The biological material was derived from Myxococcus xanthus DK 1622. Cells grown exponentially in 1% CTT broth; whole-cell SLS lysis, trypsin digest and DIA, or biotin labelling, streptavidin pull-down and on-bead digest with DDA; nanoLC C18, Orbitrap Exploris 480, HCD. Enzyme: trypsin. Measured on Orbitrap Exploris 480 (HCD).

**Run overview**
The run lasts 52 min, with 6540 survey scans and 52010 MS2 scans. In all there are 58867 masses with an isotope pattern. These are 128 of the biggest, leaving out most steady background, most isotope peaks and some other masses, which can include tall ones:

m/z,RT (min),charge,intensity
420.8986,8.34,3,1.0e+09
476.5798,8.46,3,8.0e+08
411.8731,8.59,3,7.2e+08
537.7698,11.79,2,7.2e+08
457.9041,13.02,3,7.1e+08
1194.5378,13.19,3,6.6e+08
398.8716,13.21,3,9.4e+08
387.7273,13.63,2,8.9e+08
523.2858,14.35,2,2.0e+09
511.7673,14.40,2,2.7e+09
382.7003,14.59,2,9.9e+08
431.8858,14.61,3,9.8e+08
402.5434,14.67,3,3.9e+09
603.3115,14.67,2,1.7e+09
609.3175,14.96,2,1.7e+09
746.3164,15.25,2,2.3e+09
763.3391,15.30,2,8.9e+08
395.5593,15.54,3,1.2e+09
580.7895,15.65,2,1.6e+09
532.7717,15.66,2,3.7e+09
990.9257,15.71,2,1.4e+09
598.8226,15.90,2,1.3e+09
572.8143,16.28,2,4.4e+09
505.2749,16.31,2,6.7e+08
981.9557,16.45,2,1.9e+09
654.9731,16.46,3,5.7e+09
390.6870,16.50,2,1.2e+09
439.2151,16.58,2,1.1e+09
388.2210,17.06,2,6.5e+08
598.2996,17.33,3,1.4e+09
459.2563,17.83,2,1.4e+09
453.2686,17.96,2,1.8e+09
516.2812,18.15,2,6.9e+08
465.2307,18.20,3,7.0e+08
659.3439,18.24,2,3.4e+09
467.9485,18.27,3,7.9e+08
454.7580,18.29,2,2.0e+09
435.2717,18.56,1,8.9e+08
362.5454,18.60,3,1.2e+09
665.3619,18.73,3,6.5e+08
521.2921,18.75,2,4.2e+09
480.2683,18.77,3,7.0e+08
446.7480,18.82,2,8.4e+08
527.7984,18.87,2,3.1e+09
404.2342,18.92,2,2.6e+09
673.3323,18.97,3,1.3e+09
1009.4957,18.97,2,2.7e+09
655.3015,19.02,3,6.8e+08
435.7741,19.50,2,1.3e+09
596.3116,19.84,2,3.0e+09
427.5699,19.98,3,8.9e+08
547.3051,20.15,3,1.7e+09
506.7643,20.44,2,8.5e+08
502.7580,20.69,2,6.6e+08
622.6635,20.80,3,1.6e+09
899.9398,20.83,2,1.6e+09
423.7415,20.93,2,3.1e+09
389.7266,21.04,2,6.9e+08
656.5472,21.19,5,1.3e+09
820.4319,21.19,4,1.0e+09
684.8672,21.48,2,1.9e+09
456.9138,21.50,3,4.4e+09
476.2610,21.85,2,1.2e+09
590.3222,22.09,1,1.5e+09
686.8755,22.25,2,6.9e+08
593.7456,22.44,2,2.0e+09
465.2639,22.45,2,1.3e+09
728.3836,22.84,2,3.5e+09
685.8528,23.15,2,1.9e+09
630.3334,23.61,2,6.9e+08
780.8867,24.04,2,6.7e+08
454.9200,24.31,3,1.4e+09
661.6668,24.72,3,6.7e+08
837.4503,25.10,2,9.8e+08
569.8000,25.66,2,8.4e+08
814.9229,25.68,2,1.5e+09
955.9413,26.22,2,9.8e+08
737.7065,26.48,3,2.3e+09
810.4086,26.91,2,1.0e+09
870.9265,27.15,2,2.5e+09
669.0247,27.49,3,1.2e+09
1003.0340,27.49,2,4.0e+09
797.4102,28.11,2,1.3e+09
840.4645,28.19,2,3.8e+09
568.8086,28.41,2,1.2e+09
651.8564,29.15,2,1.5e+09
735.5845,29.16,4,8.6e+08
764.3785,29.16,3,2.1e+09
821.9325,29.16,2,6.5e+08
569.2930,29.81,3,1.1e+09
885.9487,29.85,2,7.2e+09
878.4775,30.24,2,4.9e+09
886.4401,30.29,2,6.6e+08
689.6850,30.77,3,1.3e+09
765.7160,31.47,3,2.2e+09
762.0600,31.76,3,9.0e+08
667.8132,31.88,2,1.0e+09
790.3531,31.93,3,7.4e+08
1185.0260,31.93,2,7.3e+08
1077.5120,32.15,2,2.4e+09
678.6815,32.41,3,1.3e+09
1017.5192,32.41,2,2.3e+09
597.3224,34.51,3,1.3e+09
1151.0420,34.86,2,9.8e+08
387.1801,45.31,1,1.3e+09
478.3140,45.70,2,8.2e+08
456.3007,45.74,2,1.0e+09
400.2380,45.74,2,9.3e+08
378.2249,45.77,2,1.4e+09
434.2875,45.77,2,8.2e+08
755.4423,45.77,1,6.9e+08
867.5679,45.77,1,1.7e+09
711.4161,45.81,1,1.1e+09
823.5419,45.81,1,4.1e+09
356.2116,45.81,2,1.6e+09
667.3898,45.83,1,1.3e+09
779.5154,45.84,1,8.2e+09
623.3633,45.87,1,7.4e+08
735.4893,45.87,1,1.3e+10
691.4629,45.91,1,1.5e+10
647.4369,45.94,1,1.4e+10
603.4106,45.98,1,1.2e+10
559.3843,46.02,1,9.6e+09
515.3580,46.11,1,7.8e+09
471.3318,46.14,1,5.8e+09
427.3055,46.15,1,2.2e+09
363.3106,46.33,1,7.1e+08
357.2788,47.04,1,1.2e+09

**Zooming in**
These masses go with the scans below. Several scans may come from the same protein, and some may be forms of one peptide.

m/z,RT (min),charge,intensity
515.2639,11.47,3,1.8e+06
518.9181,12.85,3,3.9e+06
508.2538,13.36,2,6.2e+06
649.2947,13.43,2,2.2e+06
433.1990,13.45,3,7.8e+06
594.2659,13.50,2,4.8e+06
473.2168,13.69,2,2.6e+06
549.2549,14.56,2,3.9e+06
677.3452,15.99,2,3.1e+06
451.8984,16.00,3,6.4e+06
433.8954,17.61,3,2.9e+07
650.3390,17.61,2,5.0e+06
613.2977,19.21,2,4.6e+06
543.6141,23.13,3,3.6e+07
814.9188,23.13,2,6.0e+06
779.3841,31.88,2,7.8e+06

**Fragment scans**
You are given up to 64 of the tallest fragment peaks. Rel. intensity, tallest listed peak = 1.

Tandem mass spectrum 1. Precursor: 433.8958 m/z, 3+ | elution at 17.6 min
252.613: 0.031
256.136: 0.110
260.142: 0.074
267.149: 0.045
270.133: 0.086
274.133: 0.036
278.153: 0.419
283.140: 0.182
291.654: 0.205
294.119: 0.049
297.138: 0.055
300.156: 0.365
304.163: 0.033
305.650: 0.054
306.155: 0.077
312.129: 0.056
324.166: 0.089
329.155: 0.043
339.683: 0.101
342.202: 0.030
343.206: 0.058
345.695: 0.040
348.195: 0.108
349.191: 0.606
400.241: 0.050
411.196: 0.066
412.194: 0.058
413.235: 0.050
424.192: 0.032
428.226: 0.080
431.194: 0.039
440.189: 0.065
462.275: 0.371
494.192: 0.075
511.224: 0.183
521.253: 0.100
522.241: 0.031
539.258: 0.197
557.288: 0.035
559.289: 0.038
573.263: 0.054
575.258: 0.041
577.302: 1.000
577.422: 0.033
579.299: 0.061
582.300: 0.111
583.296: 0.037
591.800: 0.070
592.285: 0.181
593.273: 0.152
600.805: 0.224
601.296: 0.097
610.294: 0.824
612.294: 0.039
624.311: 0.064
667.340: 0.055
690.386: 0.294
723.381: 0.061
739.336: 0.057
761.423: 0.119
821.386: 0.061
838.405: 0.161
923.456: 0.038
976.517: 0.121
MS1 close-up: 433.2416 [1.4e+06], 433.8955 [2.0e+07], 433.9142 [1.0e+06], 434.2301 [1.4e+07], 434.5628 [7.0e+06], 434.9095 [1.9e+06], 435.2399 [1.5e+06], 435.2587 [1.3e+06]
Annotation: 278.153 = y2; 349.191 = y3; 462.275 = y4; 577.302 = y5; 690.386 = y6; 345.695 = y6^2+; 761.423 = y7; 976.517 = y9; 557.288 = y10^2+; 600.805 = y11^2+; 324.166 = b3; 411.196 = b4; 539.258 = b5; 270.133 = b5^2+; 610.294 = b6; 305.650 = b6^2+; 723.381 = b7; 838.405 = b8; 260.142 = y2-H2O; 559.289 = y5-H2O; 591.800 = y11-H2O^2+; 306.155 = b3-H2O; 592.285 = b6-H2O; 593.273 = b6-NH3; 297.138 = b6-NH3^2+; 821.386 = b8-NH3; 582.300 = a6; 294.119 = internal SHS-H2O; 300.156 = internal ALD; 312.129 = internal SHS; 342.202 = internal LDI; 424.192 = internal HSQA; 431.194 = internal DIAM; 440.189 = internal SHSQ
Interpretation: VSHSQALDIAMK
Confidence: 99%
Source protein: Peptidase, M4 (Thermolysin) family (MXAN_2754, Q1D8Q2)

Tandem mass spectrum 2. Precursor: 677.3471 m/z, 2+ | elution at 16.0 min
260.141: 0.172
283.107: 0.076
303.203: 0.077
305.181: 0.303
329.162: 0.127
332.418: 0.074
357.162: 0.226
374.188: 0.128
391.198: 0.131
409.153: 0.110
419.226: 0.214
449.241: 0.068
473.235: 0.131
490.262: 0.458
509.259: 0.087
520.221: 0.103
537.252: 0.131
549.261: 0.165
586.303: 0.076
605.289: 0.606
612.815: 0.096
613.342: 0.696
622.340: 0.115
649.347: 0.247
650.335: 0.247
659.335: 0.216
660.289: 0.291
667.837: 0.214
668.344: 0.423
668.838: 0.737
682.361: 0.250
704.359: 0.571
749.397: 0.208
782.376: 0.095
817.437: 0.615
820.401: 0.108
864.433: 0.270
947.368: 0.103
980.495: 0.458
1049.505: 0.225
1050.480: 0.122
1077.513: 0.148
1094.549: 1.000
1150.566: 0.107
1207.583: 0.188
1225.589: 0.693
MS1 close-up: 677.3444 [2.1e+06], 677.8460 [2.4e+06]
Annotation: 305.181 = y3; 419.226 = y4; 490.262 = y5; 605.289 = y6; 704.359 = y7; 817.437 = y8; 980.495 = y9; 1094.549 = y10; 1225.589 = y11; 260.141 = b2; 374.188 = b3; 537.252 = b4; 650.335 = b5; 749.397 = b6; 864.433 = b7; 1049.505 = b9; 1150.566 = b10; 1207.583 = b11; 473.235 = y5-NH3; 1077.513 = y10-NH3; 357.162 = b3-NH3; 520.221 = b4-NH3; 622.340 = a5; 668.344 = prec-H2O^2+; 668.838 = prec-NH3^2+; 391.198 = internal NYL; 409.153 = internal MNY
Interpretation: KMNYLVDANTGK
Confidence: 99%
Source protein: Peptidase, M4 (Thermolysin) family (MXAN_2754, Q1D8Q2)

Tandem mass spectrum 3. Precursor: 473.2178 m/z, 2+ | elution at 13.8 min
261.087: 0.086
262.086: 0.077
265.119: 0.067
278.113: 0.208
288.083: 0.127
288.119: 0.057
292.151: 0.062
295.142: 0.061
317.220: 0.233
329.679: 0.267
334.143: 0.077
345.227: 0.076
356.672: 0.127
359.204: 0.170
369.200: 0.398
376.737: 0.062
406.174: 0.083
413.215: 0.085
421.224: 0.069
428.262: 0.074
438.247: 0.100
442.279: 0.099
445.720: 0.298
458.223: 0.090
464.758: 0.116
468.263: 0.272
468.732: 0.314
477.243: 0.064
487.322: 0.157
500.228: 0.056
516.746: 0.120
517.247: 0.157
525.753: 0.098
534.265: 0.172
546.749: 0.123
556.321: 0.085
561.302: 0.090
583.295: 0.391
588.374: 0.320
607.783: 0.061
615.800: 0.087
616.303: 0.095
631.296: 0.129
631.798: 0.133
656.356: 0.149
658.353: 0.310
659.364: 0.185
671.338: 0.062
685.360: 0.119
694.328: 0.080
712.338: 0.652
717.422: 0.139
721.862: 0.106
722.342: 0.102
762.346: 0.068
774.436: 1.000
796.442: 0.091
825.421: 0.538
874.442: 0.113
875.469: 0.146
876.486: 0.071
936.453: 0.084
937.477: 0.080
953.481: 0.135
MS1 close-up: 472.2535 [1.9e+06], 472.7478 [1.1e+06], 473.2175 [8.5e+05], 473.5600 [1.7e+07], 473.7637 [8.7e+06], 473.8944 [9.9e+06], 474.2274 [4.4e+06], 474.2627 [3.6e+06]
Annotation: 345.227 = y3; 561.302 = y5; 658.353 = y6; 329.679 = y6^2+; 288.083 = b3
Interpretation: DGDPTDGLR
Confidence: 90%
Source protein: Peptidase, M4 (Thermolysin) family (MXAN_2754, Q1D8Q2) (or a close relative)

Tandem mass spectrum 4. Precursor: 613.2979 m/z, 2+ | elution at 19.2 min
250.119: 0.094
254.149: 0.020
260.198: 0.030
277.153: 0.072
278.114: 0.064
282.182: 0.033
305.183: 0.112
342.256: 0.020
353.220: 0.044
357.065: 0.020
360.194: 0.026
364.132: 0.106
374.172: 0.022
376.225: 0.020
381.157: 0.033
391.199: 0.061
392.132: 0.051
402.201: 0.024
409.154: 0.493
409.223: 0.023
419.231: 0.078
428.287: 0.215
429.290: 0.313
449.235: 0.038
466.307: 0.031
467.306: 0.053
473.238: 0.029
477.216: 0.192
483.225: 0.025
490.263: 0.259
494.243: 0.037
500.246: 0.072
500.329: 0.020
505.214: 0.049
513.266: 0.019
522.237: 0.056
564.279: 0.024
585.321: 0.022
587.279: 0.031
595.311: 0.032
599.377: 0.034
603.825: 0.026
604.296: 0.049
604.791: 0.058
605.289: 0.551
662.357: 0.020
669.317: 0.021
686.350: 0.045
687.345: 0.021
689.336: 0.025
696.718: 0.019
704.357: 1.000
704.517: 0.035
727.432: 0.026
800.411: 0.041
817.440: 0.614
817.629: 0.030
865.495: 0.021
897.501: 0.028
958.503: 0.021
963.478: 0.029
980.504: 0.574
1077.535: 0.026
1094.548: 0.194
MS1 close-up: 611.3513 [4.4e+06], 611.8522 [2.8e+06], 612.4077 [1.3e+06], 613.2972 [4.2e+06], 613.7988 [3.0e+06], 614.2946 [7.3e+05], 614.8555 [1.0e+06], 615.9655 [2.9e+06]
Relative to scan 2, this peptide measures about 128.10 Da lighter. Recurring here: that scan's y3, y5, y6, y7, y8, y9 and y10. Moved by the same mass: scan 2's b4 to 409.154 (b3 here), b5 to 522.237 (b4 here).
Annotation: 305.183 = y3; 490.263 = y5; 605.289 = y6; 704.357 = y7; 817.440 = y8; 409.223 = y8^2+; 980.504 = y9; 1094.548 = y10; 409.154 = b3; 522.237 = b4; 402.201 = y4-NH3; 473.238 = y5-NH3; 587.279 = y6-H2O; 686.350 = y7-H2O; 800.411 = y8-NH3; 963.478 = y9-NH3; 505.214 = b4-NH3; 381.157 = a3; 494.243 = a4; 604.296 = prec-H2O^2+; 250.119 = internal NY-CO; 277.153 = internal YL; 278.114 = internal NY; 376.225 = internal YLV; 391.199 = internal NYL
Interpretation: MNYLVDANTGK
Confidence: 99%
Source protein: Peptidase, M4 (Thermolysin) family (MXAN_2754, Q1D8Q2)

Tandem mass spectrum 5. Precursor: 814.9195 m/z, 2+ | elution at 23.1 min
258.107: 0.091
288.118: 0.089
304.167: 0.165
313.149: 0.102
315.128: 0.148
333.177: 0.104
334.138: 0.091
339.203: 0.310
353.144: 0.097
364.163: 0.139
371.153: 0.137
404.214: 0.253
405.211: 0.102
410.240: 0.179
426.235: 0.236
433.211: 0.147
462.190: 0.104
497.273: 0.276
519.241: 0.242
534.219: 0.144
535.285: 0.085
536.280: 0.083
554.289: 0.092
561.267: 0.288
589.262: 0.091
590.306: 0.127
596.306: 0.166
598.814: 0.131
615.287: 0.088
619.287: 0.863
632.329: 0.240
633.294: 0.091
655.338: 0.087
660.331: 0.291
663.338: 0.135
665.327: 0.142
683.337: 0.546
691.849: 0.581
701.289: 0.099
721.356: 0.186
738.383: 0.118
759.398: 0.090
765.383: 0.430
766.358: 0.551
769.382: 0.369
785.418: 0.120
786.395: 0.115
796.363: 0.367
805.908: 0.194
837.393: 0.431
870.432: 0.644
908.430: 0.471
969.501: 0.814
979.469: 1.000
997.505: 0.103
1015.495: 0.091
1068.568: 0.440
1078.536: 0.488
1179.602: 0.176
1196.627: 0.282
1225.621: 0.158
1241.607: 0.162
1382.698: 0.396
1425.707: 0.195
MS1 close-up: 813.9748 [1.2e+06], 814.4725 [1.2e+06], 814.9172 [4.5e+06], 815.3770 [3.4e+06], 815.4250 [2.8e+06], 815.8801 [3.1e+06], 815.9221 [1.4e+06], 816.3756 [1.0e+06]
Annotation: 333.177 = y3; 404.214 = y4; 519.241 = y5; 632.329 = y6; 769.382 = y7; 870.432 = y8; 969.501 = y9; 1068.568 = y10; 1196.627 = y11; 598.814 = y11^2+; 663.338 = y12^2+; 1382.698 = y13; 691.849 = y13^2+; 765.383 = y14^2+; 304.167 = b3; 433.211 = b4; 561.267 = b5; 660.331 = b6; 759.398 = b7; 997.505 = b9; 1225.621 = b11; 1425.707 = b13; 1179.602 = y11-NH3; 590.306 = y11-NH3^2+; 683.337 = y13-NH3^2+; 405.211 = a4; 805.908 = prec-H2O^2+; 258.107 = internal EQ; 315.128 = internal GEQ; 334.138 = internal FGE
Interpretation: VFGEQVVTHLDAEGK
Confidence: 99%
Source protein: Peptidase, M4 (Thermolysin) family (MXAN_2754, Q1D8Q2)
Probably co-isolated: GETTYVAAAFPSAC[+57.0215]GK (2+), giving 288.118 = b3; 364.163 = y3; 619.287 = y6; 766.358 = y7; 837.393 = y8; 908.430 = y9; 979.469 = y10; 1078.536 = y11

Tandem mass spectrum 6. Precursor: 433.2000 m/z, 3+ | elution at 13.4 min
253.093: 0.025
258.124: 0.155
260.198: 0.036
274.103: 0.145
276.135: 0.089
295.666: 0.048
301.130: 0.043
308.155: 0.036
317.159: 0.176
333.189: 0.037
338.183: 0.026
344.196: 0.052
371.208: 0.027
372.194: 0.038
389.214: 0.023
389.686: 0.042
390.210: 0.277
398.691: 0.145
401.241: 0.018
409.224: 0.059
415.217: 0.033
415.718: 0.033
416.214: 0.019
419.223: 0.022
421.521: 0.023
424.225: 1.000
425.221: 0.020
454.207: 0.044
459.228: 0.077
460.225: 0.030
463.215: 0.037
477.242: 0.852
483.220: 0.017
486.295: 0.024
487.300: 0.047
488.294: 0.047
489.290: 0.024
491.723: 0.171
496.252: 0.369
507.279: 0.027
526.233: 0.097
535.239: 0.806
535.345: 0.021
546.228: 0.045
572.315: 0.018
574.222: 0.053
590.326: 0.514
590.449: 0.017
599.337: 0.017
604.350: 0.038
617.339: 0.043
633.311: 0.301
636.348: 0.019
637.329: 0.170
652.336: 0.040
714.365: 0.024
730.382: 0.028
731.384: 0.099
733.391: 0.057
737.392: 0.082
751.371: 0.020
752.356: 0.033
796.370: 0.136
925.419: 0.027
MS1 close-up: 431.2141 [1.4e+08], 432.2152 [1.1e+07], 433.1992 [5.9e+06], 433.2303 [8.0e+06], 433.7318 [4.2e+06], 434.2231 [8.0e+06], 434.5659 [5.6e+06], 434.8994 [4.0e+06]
Annotation: 338.183 = y2; 409.224 = y3; 496.252 = y4; 633.311 = y5; 317.159 = y5^2+; 796.370 = y6; 398.691 = y6^2+; 925.419 = y7; 463.215 = y7^2+; 491.723 = y8^2+; 535.239 = y9^2+; 308.155 = y5-H2O^2+; 389.686 = y6-H2O^2+; 454.207 = y7-H2O^2+; 526.233 = y9-H2O^2+; 274.103 = internal SGE
Interpretation: DISGEYHSAYR
Confidence: 99%
Source protein: Peptidase, M4 (Thermolysin) family (MXAN_2754, Q1D8Q2)
Probably co-isolated: QFISGTGR (2+), giving 276.135 = b2; 333.189 = y3; 390.210 = y4; 477.242 = y5; 590.326 = y6; 737.392 = y7

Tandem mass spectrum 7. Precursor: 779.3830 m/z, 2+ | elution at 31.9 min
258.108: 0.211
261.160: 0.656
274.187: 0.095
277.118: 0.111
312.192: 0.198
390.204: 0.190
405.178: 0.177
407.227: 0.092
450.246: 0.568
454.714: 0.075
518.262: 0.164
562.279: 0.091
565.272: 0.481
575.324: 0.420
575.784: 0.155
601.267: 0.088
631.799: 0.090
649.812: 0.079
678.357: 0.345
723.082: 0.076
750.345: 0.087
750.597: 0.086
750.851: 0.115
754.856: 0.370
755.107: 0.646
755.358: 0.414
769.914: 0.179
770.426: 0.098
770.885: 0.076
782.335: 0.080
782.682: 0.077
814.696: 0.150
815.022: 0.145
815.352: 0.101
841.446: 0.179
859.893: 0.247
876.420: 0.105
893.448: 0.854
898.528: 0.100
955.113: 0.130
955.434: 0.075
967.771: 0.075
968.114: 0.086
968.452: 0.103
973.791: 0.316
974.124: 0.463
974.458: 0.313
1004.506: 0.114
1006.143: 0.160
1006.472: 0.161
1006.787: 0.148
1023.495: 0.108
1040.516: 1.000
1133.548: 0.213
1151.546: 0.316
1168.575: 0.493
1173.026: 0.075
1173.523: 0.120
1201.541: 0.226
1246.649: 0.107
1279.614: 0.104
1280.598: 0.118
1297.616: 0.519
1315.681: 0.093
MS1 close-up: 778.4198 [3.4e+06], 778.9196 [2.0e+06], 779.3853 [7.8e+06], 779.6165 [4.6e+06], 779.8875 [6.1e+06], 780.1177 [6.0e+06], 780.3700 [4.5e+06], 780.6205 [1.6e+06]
Annotation: 450.246 = y4; 565.272 = y5; 678.357 = y6; 893.448 = y8; 1040.516 = y9; 1168.575 = y10; 1297.616 = y11; 261.160 = b2; 390.204 = b3; 518.262 = b4; 876.420 = y8-NH3; 1023.495 = y9-NH3; 1151.546 = y10-NH3; 575.784 = y10-H2O^2+; 1279.614 = y11-H2O; 1280.598 = y11-NH3; 258.108 = internal EQ; 277.118 = internal FE; 405.178 = internal FEQ
Interpretation: LFEQFNTIDGFAR
Confidence: 90%
Source protein: Peptidase, M4 (Thermolysin) family (MXAN_2754, Q1D8Q2)

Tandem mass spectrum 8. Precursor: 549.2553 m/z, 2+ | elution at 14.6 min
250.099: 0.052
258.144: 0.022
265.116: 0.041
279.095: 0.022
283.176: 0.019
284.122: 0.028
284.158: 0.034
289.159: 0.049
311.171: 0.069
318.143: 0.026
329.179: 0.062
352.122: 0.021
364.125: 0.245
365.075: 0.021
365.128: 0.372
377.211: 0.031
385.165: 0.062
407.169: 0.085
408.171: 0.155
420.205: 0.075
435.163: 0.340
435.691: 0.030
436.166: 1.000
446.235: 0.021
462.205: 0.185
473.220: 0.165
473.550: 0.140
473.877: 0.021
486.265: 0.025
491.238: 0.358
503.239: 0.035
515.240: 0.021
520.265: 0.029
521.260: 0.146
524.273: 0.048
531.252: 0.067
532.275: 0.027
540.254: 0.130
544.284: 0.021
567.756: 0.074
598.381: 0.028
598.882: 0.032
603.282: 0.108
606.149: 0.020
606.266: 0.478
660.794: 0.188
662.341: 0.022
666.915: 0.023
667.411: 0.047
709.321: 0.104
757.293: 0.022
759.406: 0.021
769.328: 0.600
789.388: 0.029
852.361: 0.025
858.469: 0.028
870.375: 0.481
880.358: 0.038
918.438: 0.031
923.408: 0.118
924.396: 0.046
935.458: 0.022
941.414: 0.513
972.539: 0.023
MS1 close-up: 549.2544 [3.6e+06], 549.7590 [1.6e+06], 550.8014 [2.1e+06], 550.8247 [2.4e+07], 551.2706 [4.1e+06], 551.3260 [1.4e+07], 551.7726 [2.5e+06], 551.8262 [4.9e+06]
Annotation: 289.159 = y2; 420.205 = y3; 491.238 = y4; 606.266 = y5; 769.328 = y6; 385.165 = y6^2+; 870.375 = y7; 435.691 = y7^2+; 941.414 = y8; 329.179 = b4; 852.361 = y7-H2O; 924.396 = y8-NH3; 462.205 = y8-H2O^2+; 311.171 = b4-H2O; 540.254 = prec-H2O^2+; 265.116 = internal TY; 279.095 = internal YD
Interpretation: GVATYDAMNR
Confidence: 99%
Source protein: Peptidase, M4 (Thermolysin) family (MXAN_2754, Q1D8Q2)

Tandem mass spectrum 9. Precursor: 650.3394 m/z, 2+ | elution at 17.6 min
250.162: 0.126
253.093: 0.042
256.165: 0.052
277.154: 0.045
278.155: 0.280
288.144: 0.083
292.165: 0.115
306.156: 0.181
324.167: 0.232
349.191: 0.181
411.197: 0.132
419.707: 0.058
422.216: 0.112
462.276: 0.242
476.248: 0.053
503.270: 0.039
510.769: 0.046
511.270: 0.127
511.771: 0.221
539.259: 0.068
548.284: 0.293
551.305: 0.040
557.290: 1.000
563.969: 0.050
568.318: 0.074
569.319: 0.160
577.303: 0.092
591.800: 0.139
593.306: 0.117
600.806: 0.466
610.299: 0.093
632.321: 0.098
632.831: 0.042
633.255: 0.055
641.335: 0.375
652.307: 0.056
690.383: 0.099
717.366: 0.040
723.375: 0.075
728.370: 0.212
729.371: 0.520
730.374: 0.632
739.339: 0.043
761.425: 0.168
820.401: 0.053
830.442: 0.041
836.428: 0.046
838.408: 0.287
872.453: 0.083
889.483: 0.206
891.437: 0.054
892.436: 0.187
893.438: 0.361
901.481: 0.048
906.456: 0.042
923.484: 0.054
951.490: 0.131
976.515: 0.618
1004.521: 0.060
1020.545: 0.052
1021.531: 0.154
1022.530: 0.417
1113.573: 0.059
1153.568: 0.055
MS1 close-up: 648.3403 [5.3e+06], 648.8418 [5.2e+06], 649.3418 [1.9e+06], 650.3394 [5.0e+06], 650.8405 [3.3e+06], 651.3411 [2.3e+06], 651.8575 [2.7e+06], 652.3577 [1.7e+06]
Same neutral mass as scan 1, in a different charge state and at about the same time. The peaks in common include that scan's y3, y4, y5, y6, y7, y9, y10^2+ and y11^2+.
Annotation: 278.155 = y2; 349.191 = y3; 462.276 = y4; 577.303 = y5; 690.383 = y6; 761.425 = y7; 889.483 = y8; 976.515 = y9; 1113.573 = y10; 557.290 = y10^2+; 600.806 = y11^2+; 324.167 = b3; 411.197 = b4; 539.259 = b5; 610.299 = b6; 723.375 = b7; 838.408 = b8; 419.707 = b8^2+; 951.490 = b9; 476.248 = b9^2+; 1022.530 = b10; 511.771 = b10^2+; 1153.568 = b11; 872.453 = y8-NH3; 548.284 = y10-H2O^2+; 591.800 = y11-H2O^2+; 306.156 = b3-H2O; 820.401 = b8-H2O; 1004.521 = b10-H2O; 641.335 = prec-H2O^2+
Interpretation: VSHSQALDIAMK
Confidence: 99%
Source protein: Peptidase, M4 (Thermolysin) family (MXAN_2754, Q1D8Q2)

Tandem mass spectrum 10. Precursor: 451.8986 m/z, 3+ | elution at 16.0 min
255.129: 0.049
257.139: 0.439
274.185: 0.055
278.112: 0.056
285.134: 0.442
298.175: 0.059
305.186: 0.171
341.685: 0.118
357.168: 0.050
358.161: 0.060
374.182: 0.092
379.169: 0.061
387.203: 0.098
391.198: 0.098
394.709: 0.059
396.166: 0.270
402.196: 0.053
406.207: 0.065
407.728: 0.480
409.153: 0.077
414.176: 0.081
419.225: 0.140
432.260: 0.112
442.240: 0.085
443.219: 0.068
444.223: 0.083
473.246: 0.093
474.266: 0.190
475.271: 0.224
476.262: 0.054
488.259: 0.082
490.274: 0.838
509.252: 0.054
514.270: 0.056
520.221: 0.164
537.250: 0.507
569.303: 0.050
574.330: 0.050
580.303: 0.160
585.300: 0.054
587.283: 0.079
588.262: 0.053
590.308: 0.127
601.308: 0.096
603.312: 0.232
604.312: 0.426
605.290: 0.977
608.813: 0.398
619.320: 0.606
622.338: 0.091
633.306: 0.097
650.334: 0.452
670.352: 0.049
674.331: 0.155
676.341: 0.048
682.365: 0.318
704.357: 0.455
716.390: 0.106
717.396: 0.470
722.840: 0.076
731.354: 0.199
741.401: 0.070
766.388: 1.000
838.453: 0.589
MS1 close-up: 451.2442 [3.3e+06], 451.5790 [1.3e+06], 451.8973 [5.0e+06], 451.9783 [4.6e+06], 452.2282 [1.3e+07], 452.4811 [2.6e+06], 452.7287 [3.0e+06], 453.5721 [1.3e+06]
The same neutral mass as scan 2, in a different charge state and at about the same time. The peaks in common include scan 2's b3, b4, b5, y3, y4, y6 and y7.
Annotation: 305.186 = y3; 419.225 = y4; 605.290 = y6; 704.357 = y7; 374.182 = b3; 537.250 = b4; 650.334 = b5; 402.196 = y4-NH3; 587.283 = y6-H2O; 588.262 = y6-NH3; 520.221 = b4-NH3; 633.306 = b5-NH3; 509.252 = a4; 622.338 = a5; 391.198 = internal NYL; 409.153 = internal MNY
Interpretation: KMNYLVDANTGK
Confidence: 99%
Source protein: Peptidase, M4 (Thermolysin) family (MXAN_2754, Q1D8Q2)
Probably co-isolated: SPLEAVER (2+), giving 298.175 = b3; 474.266 = y4; 603.312 = y5; 716.390 = y6

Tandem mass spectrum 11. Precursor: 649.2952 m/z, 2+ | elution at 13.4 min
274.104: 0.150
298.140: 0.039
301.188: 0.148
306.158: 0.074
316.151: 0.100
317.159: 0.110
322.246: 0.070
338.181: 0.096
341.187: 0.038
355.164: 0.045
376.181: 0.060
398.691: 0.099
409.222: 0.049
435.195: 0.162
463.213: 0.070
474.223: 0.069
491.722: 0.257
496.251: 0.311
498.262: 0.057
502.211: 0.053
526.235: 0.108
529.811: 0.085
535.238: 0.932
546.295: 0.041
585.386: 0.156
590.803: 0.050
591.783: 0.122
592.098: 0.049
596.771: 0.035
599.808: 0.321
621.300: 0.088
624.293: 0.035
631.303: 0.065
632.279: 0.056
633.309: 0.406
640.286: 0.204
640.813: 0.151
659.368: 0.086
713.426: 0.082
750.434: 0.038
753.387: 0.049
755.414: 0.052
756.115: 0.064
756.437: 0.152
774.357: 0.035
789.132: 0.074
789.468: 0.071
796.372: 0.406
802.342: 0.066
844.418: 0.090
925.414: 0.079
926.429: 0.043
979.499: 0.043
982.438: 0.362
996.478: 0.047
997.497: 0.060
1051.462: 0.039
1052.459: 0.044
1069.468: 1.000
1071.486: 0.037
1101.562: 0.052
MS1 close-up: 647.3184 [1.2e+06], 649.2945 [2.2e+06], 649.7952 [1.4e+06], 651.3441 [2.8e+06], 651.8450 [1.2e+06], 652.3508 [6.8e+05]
The same neutral mass as scan 6, at another charge and at about the same time. The peaks in common include scan 6's y5, y5^2+, y6, y6^2+, y7, y7^2+, y8^2+ and y9^2+.
Annotation: 338.181 = y2; 409.222 = y3; 496.251 = y4; 633.309 = y5; 317.159 = y5^2+; 796.372 = y6; 398.691 = y6^2+; 925.414 = y7; 463.213 = y7^2+; 982.438 = y8; 491.722 = y8^2+; 1069.468 = y9; 535.238 = y9^2+; 591.783 = y10^2+; 316.151 = b3; 502.211 = b5; 802.342 = b7; 1051.462 = y9-H2O; 526.235 = y9-H2O^2+; 298.140 = b3-H2O; 355.164 = b4-H2O; 474.223 = a5; 640.286 = prec-H2O^2+; 274.104 = internal SGE; 1052.459 = y9-H2O isotope
Interpretation: DISGEYHSAYR
Confidence: 99%
Source protein: Peptidase, M4 (Thermolysin) family (MXAN_2754, Q1D8Q2)

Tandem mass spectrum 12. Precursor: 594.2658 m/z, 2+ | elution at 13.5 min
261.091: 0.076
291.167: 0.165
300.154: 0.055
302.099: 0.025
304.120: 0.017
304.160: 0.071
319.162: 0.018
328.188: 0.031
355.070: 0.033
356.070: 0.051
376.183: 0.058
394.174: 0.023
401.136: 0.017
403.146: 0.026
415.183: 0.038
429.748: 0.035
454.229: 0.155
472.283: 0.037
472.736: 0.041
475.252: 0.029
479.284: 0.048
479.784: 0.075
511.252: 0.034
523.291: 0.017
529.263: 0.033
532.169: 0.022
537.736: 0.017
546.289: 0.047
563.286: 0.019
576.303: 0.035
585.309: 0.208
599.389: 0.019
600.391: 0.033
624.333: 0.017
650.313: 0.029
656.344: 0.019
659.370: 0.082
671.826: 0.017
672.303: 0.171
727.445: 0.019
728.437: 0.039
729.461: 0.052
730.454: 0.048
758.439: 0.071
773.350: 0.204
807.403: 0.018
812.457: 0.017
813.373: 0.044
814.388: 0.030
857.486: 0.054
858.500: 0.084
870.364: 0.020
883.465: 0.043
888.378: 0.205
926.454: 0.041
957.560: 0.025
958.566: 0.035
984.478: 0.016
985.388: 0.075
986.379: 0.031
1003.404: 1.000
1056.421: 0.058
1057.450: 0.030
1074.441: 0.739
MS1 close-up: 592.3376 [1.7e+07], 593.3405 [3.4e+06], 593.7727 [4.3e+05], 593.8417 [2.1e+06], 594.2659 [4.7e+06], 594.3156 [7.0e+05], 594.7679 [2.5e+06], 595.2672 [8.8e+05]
Annotation: 291.167 = y3; 454.229 = y4; 672.303 = y6; 773.350 = y7; 888.378 = y8; 1003.404 = y9; 1074.441 = y10; 300.154 = b3; 415.183 = b4; 870.364 = y8-H2O; 985.388 = y9-H2O; 986.379 = y9-NH3; 1056.421 = y10-H2O; 302.099 = internal ADD; 403.146 = internal ADDT
Interpretation: IADDTSMYSGK
Confidence: 99%
Source protein: Peptidase, M4 (Thermolysin) family (MXAN_2754, Q1D8Q2)

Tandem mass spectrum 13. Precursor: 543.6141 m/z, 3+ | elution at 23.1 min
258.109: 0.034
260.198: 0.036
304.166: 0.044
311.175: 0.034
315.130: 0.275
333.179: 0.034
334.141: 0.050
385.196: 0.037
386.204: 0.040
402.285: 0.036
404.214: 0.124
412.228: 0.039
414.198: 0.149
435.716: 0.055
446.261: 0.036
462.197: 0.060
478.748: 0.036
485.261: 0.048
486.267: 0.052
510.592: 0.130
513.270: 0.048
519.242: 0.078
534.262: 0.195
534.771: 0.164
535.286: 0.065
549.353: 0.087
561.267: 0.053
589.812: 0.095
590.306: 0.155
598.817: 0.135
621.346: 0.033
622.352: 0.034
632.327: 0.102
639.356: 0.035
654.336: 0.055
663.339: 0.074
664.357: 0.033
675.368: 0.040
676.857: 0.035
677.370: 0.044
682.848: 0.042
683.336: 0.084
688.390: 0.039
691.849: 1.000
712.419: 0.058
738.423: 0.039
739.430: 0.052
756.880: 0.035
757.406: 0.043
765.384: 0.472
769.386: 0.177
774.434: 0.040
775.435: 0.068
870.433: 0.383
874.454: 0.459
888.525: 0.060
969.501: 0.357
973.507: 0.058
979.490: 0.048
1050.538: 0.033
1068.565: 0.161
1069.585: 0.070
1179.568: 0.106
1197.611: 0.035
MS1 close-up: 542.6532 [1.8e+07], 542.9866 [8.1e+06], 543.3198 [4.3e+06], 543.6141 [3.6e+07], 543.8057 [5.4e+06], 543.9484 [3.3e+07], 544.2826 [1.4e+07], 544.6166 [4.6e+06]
Same neutral mass as scan 5, at another charge and at about the same time. The peaks in common include that scan's y7, y8, y9, y10, y11^2+, y12^2+, y13^2+ and y14^2+.
Annotation: 333.179 = y3; 404.214 = y4; 519.242 = y5; 632.327 = y6; 769.386 = y7; 385.196 = y7^2+; 870.433 = y8; 435.716 = y8^2+; 969.501 = y9; 1068.565 = y10; 598.817 = y11^2+; 663.339 = y12^2+; 691.849 = y13^2+; 765.384 = y14^2+; 510.592 = y14^3+; 304.166 = b3; 561.267 = b5; 386.204 = y4-H2O; 589.812 = y11-H2O^2+; 590.306 = y11-NH3^2+; 654.336 = y12-H2O^2+; 682.848 = y13-H2O^2+; 683.336 = y13-NH3^2+; 258.109 = internal EQ; 315.130 = internal GEQ; 334.141 = internal FGE; 414.198 = internal GEQV; 462.197 = internal FGEQ
Interpretation: VFGEQVVTHLDAEGK
Confidence: 99%
Source protein: Peptidase, M4 (Thermolysin) family (MXAN_2754, Q1D8Q2)
Probably co-isolated: GRGPVATVLVQEGTLK (3+), giving 260.198 = y2; 639.356 = b7; 675.368 = y6; 738.423 = b8; 774.434 = y7

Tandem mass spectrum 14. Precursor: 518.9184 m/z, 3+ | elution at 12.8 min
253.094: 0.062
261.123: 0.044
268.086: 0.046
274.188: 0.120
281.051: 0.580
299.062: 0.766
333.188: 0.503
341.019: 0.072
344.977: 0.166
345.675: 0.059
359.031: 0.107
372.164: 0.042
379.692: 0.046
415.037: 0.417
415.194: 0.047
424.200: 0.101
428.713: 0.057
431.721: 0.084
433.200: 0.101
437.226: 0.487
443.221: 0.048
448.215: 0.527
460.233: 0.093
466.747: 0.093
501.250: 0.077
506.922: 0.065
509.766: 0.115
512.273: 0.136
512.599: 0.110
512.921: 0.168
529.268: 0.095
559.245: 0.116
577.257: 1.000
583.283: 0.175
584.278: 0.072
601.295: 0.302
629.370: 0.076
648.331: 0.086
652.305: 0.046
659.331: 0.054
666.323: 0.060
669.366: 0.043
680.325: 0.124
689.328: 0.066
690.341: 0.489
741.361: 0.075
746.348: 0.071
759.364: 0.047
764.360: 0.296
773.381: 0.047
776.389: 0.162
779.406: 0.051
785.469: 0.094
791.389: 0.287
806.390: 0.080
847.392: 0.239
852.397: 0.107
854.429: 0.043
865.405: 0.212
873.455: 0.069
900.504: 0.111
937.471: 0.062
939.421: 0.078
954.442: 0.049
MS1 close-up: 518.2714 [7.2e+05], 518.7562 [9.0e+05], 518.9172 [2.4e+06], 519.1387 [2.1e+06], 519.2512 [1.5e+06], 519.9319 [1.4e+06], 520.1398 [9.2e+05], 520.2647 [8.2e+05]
Annotation: 333.188 = y3; 448.215 = y4; 577.257 = y5; 690.341 = y6; 345.675 = y6^2+; 791.389 = y7; 443.221 = b4; 601.295 = b6; 764.360 = b7; 865.405 = b8; 559.245 = y5-H2O; 773.381 = y7-H2O; 583.283 = b6-H2O; 746.348 = b7-H2O; 847.392 = b8-H2O; 424.200 = b8-H2O^2+
Interpretation: KQADGTYTLEDGTR
Confidence: 99%
Source protein: Peptidase, M4 (Thermolysin) family (MXAN_2754, Q1D8Q2)

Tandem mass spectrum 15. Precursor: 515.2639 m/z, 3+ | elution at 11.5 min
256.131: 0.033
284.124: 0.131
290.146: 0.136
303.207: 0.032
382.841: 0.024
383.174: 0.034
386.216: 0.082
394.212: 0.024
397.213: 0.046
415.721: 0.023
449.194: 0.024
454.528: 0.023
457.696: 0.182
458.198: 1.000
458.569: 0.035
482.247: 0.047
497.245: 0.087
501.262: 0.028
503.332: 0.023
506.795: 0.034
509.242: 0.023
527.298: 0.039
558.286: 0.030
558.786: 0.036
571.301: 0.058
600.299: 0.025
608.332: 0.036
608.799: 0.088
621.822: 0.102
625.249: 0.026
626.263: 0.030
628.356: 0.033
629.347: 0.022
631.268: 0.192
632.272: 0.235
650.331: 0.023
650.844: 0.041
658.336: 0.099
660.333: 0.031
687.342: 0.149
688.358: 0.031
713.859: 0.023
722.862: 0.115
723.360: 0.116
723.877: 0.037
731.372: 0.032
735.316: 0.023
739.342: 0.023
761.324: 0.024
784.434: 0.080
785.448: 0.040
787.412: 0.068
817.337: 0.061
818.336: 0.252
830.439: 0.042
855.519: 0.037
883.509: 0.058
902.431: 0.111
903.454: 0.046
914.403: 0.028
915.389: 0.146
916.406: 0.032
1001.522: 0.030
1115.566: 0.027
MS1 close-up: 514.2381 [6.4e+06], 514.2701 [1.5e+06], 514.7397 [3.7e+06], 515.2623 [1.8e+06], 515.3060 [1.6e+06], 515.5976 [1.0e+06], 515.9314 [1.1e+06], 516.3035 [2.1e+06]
Annotation: 629.347 = y5; 787.412 = y7; 394.212 = y7^2+; 902.431 = y8; 1001.522 = y9; 501.262 = y9^2+; 1115.566 = y10; 558.286 = y10^2+; 608.799 = y11^2+; 658.336 = y12^2+; 722.862 = y13^2+; 482.247 = y13^3+; 600.299 = y11-NH3^2+; 713.859 = y13-H2O^2+; 558.786 = y10^2+ isotope; 723.360 = y13^2+ isotope
Interpretation: VEVTNVDGTDNPRK
Confidence: 90%
Source protein: Peptidase, M4 (Thermolysin) family (MXAN_2754, Q1D8Q2)

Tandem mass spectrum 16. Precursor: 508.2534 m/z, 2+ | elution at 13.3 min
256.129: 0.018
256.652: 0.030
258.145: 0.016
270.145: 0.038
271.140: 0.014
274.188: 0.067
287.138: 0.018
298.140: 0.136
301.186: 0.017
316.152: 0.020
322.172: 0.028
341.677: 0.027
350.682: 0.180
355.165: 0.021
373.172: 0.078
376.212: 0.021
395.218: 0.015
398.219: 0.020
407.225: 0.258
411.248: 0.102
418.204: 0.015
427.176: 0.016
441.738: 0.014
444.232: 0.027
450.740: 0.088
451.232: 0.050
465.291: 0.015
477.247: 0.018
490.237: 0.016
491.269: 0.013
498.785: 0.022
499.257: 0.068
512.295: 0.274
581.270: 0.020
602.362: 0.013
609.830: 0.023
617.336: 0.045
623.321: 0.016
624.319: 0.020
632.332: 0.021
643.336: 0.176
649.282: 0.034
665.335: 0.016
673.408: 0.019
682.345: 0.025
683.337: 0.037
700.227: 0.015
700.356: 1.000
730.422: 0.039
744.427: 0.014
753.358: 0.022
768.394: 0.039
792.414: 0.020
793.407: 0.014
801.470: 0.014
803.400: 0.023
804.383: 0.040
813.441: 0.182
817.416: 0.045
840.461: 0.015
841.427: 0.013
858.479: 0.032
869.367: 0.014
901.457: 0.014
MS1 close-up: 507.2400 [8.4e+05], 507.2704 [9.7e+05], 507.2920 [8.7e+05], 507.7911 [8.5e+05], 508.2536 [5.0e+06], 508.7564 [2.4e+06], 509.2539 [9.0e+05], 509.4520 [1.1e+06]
Annotation: 274.188 = y2; 411.248 = y3; 512.295 = y4; 256.652 = y4^2+; 643.336 = y5; 322.172 = y5^2+; 700.356 = y6; 350.682 = y6^2+; 813.441 = y7; 407.225 = y7^2+; 450.740 = y8^2+; 316.152 = b3; 373.172 = b4; 682.345 = y6-H2O; 683.337 = y6-NH3; 341.677 = y6-H2O^2+; 398.219 = y7-H2O^2+; 441.738 = y8-H2O^2+; 298.140 = b3-H2O; 355.165 = b4-H2O; 258.145 = internal SLG; 427.176 = internal GMTH
Interpretation: DSLGMTHVR
Confidence: 99%
Source protein: Peptidase, M4 (Thermolysin) family (MXAN_2754, Q1D8Q2)

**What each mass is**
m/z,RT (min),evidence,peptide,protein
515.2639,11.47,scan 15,VEVTNVDGTDNPRK,"Peptidase, M4 (Thermolysin) family (Q1D8Q2)"
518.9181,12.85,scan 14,KQADGTYTLEDGTR,"Peptidase, M4 (Thermolysin) family (Q1D8Q2)"
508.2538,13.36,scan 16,DSLGMTHVR,"Peptidase, M4 (Thermolysin) family (Q1D8Q2)"
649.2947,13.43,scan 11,DISGEYHSAYR,"Peptidase, M4 (Thermolysin) family (Q1D8Q2)"
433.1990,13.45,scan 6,DISGEYHSAYR,"Peptidase, M4 (Thermolysin) family (Q1D8Q2)"
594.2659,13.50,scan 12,IADDTSMYSGK,"Peptidase, M4 (Thermolysin) family (Q1D8Q2)"
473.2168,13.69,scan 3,DGDPTDGLR,"Peptidase, M4 (Thermolysin) family (Q1D8Q2) (or a close relative)"
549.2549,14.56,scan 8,GVATYDAMNR,"Peptidase, M4 (Thermolysin) family (Q1D8Q2)"
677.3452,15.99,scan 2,KMNYLVDANTGK,"Peptidase, M4 (Thermolysin) family (Q1D8Q2)"
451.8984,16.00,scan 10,KMNYLVDANTGK,"Peptidase, M4 (Thermolysin) family (Q1D8Q2)"
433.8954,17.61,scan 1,VSHSQALDIAMK,"Peptidase, M4 (Thermolysin) family (Q1D8Q2)"
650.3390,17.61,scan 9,VSHSQALDIAMK,"Peptidase, M4 (Thermolysin) family (Q1D8Q2)"
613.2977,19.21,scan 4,MNYLVDANTGK,"Peptidase, M4 (Thermolysin) family (Q1D8Q2)"
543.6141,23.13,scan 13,VFGEQVVTHLDAEGK,"Peptidase, M4 (Thermolysin) family (Q1D8Q2)"
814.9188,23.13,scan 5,VFGEQVVTHLDAEGK,"Peptidase, M4 (Thermolysin) family (Q1D8Q2)"
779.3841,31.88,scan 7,LFEQFNTIDGFAR,"Peptidase, M4 (Thermolysin) family (Q1D8Q2)"

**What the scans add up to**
- Scans 1, 2, 3, 4, 5, 6, 7, 8, 9, 10, 11, 12, 13, 14, 15 and 16: 12 peptides of Peptidase, M4 (Thermolysin) family (MXAN_2754, Q1D8Q2). These scans cover residues 115-123, 133-147, 169-180, 199-247, 403-413, 420-433, 436-445 and 604-612 of its 725 residues. 1 of the peptides could also come from a close relative.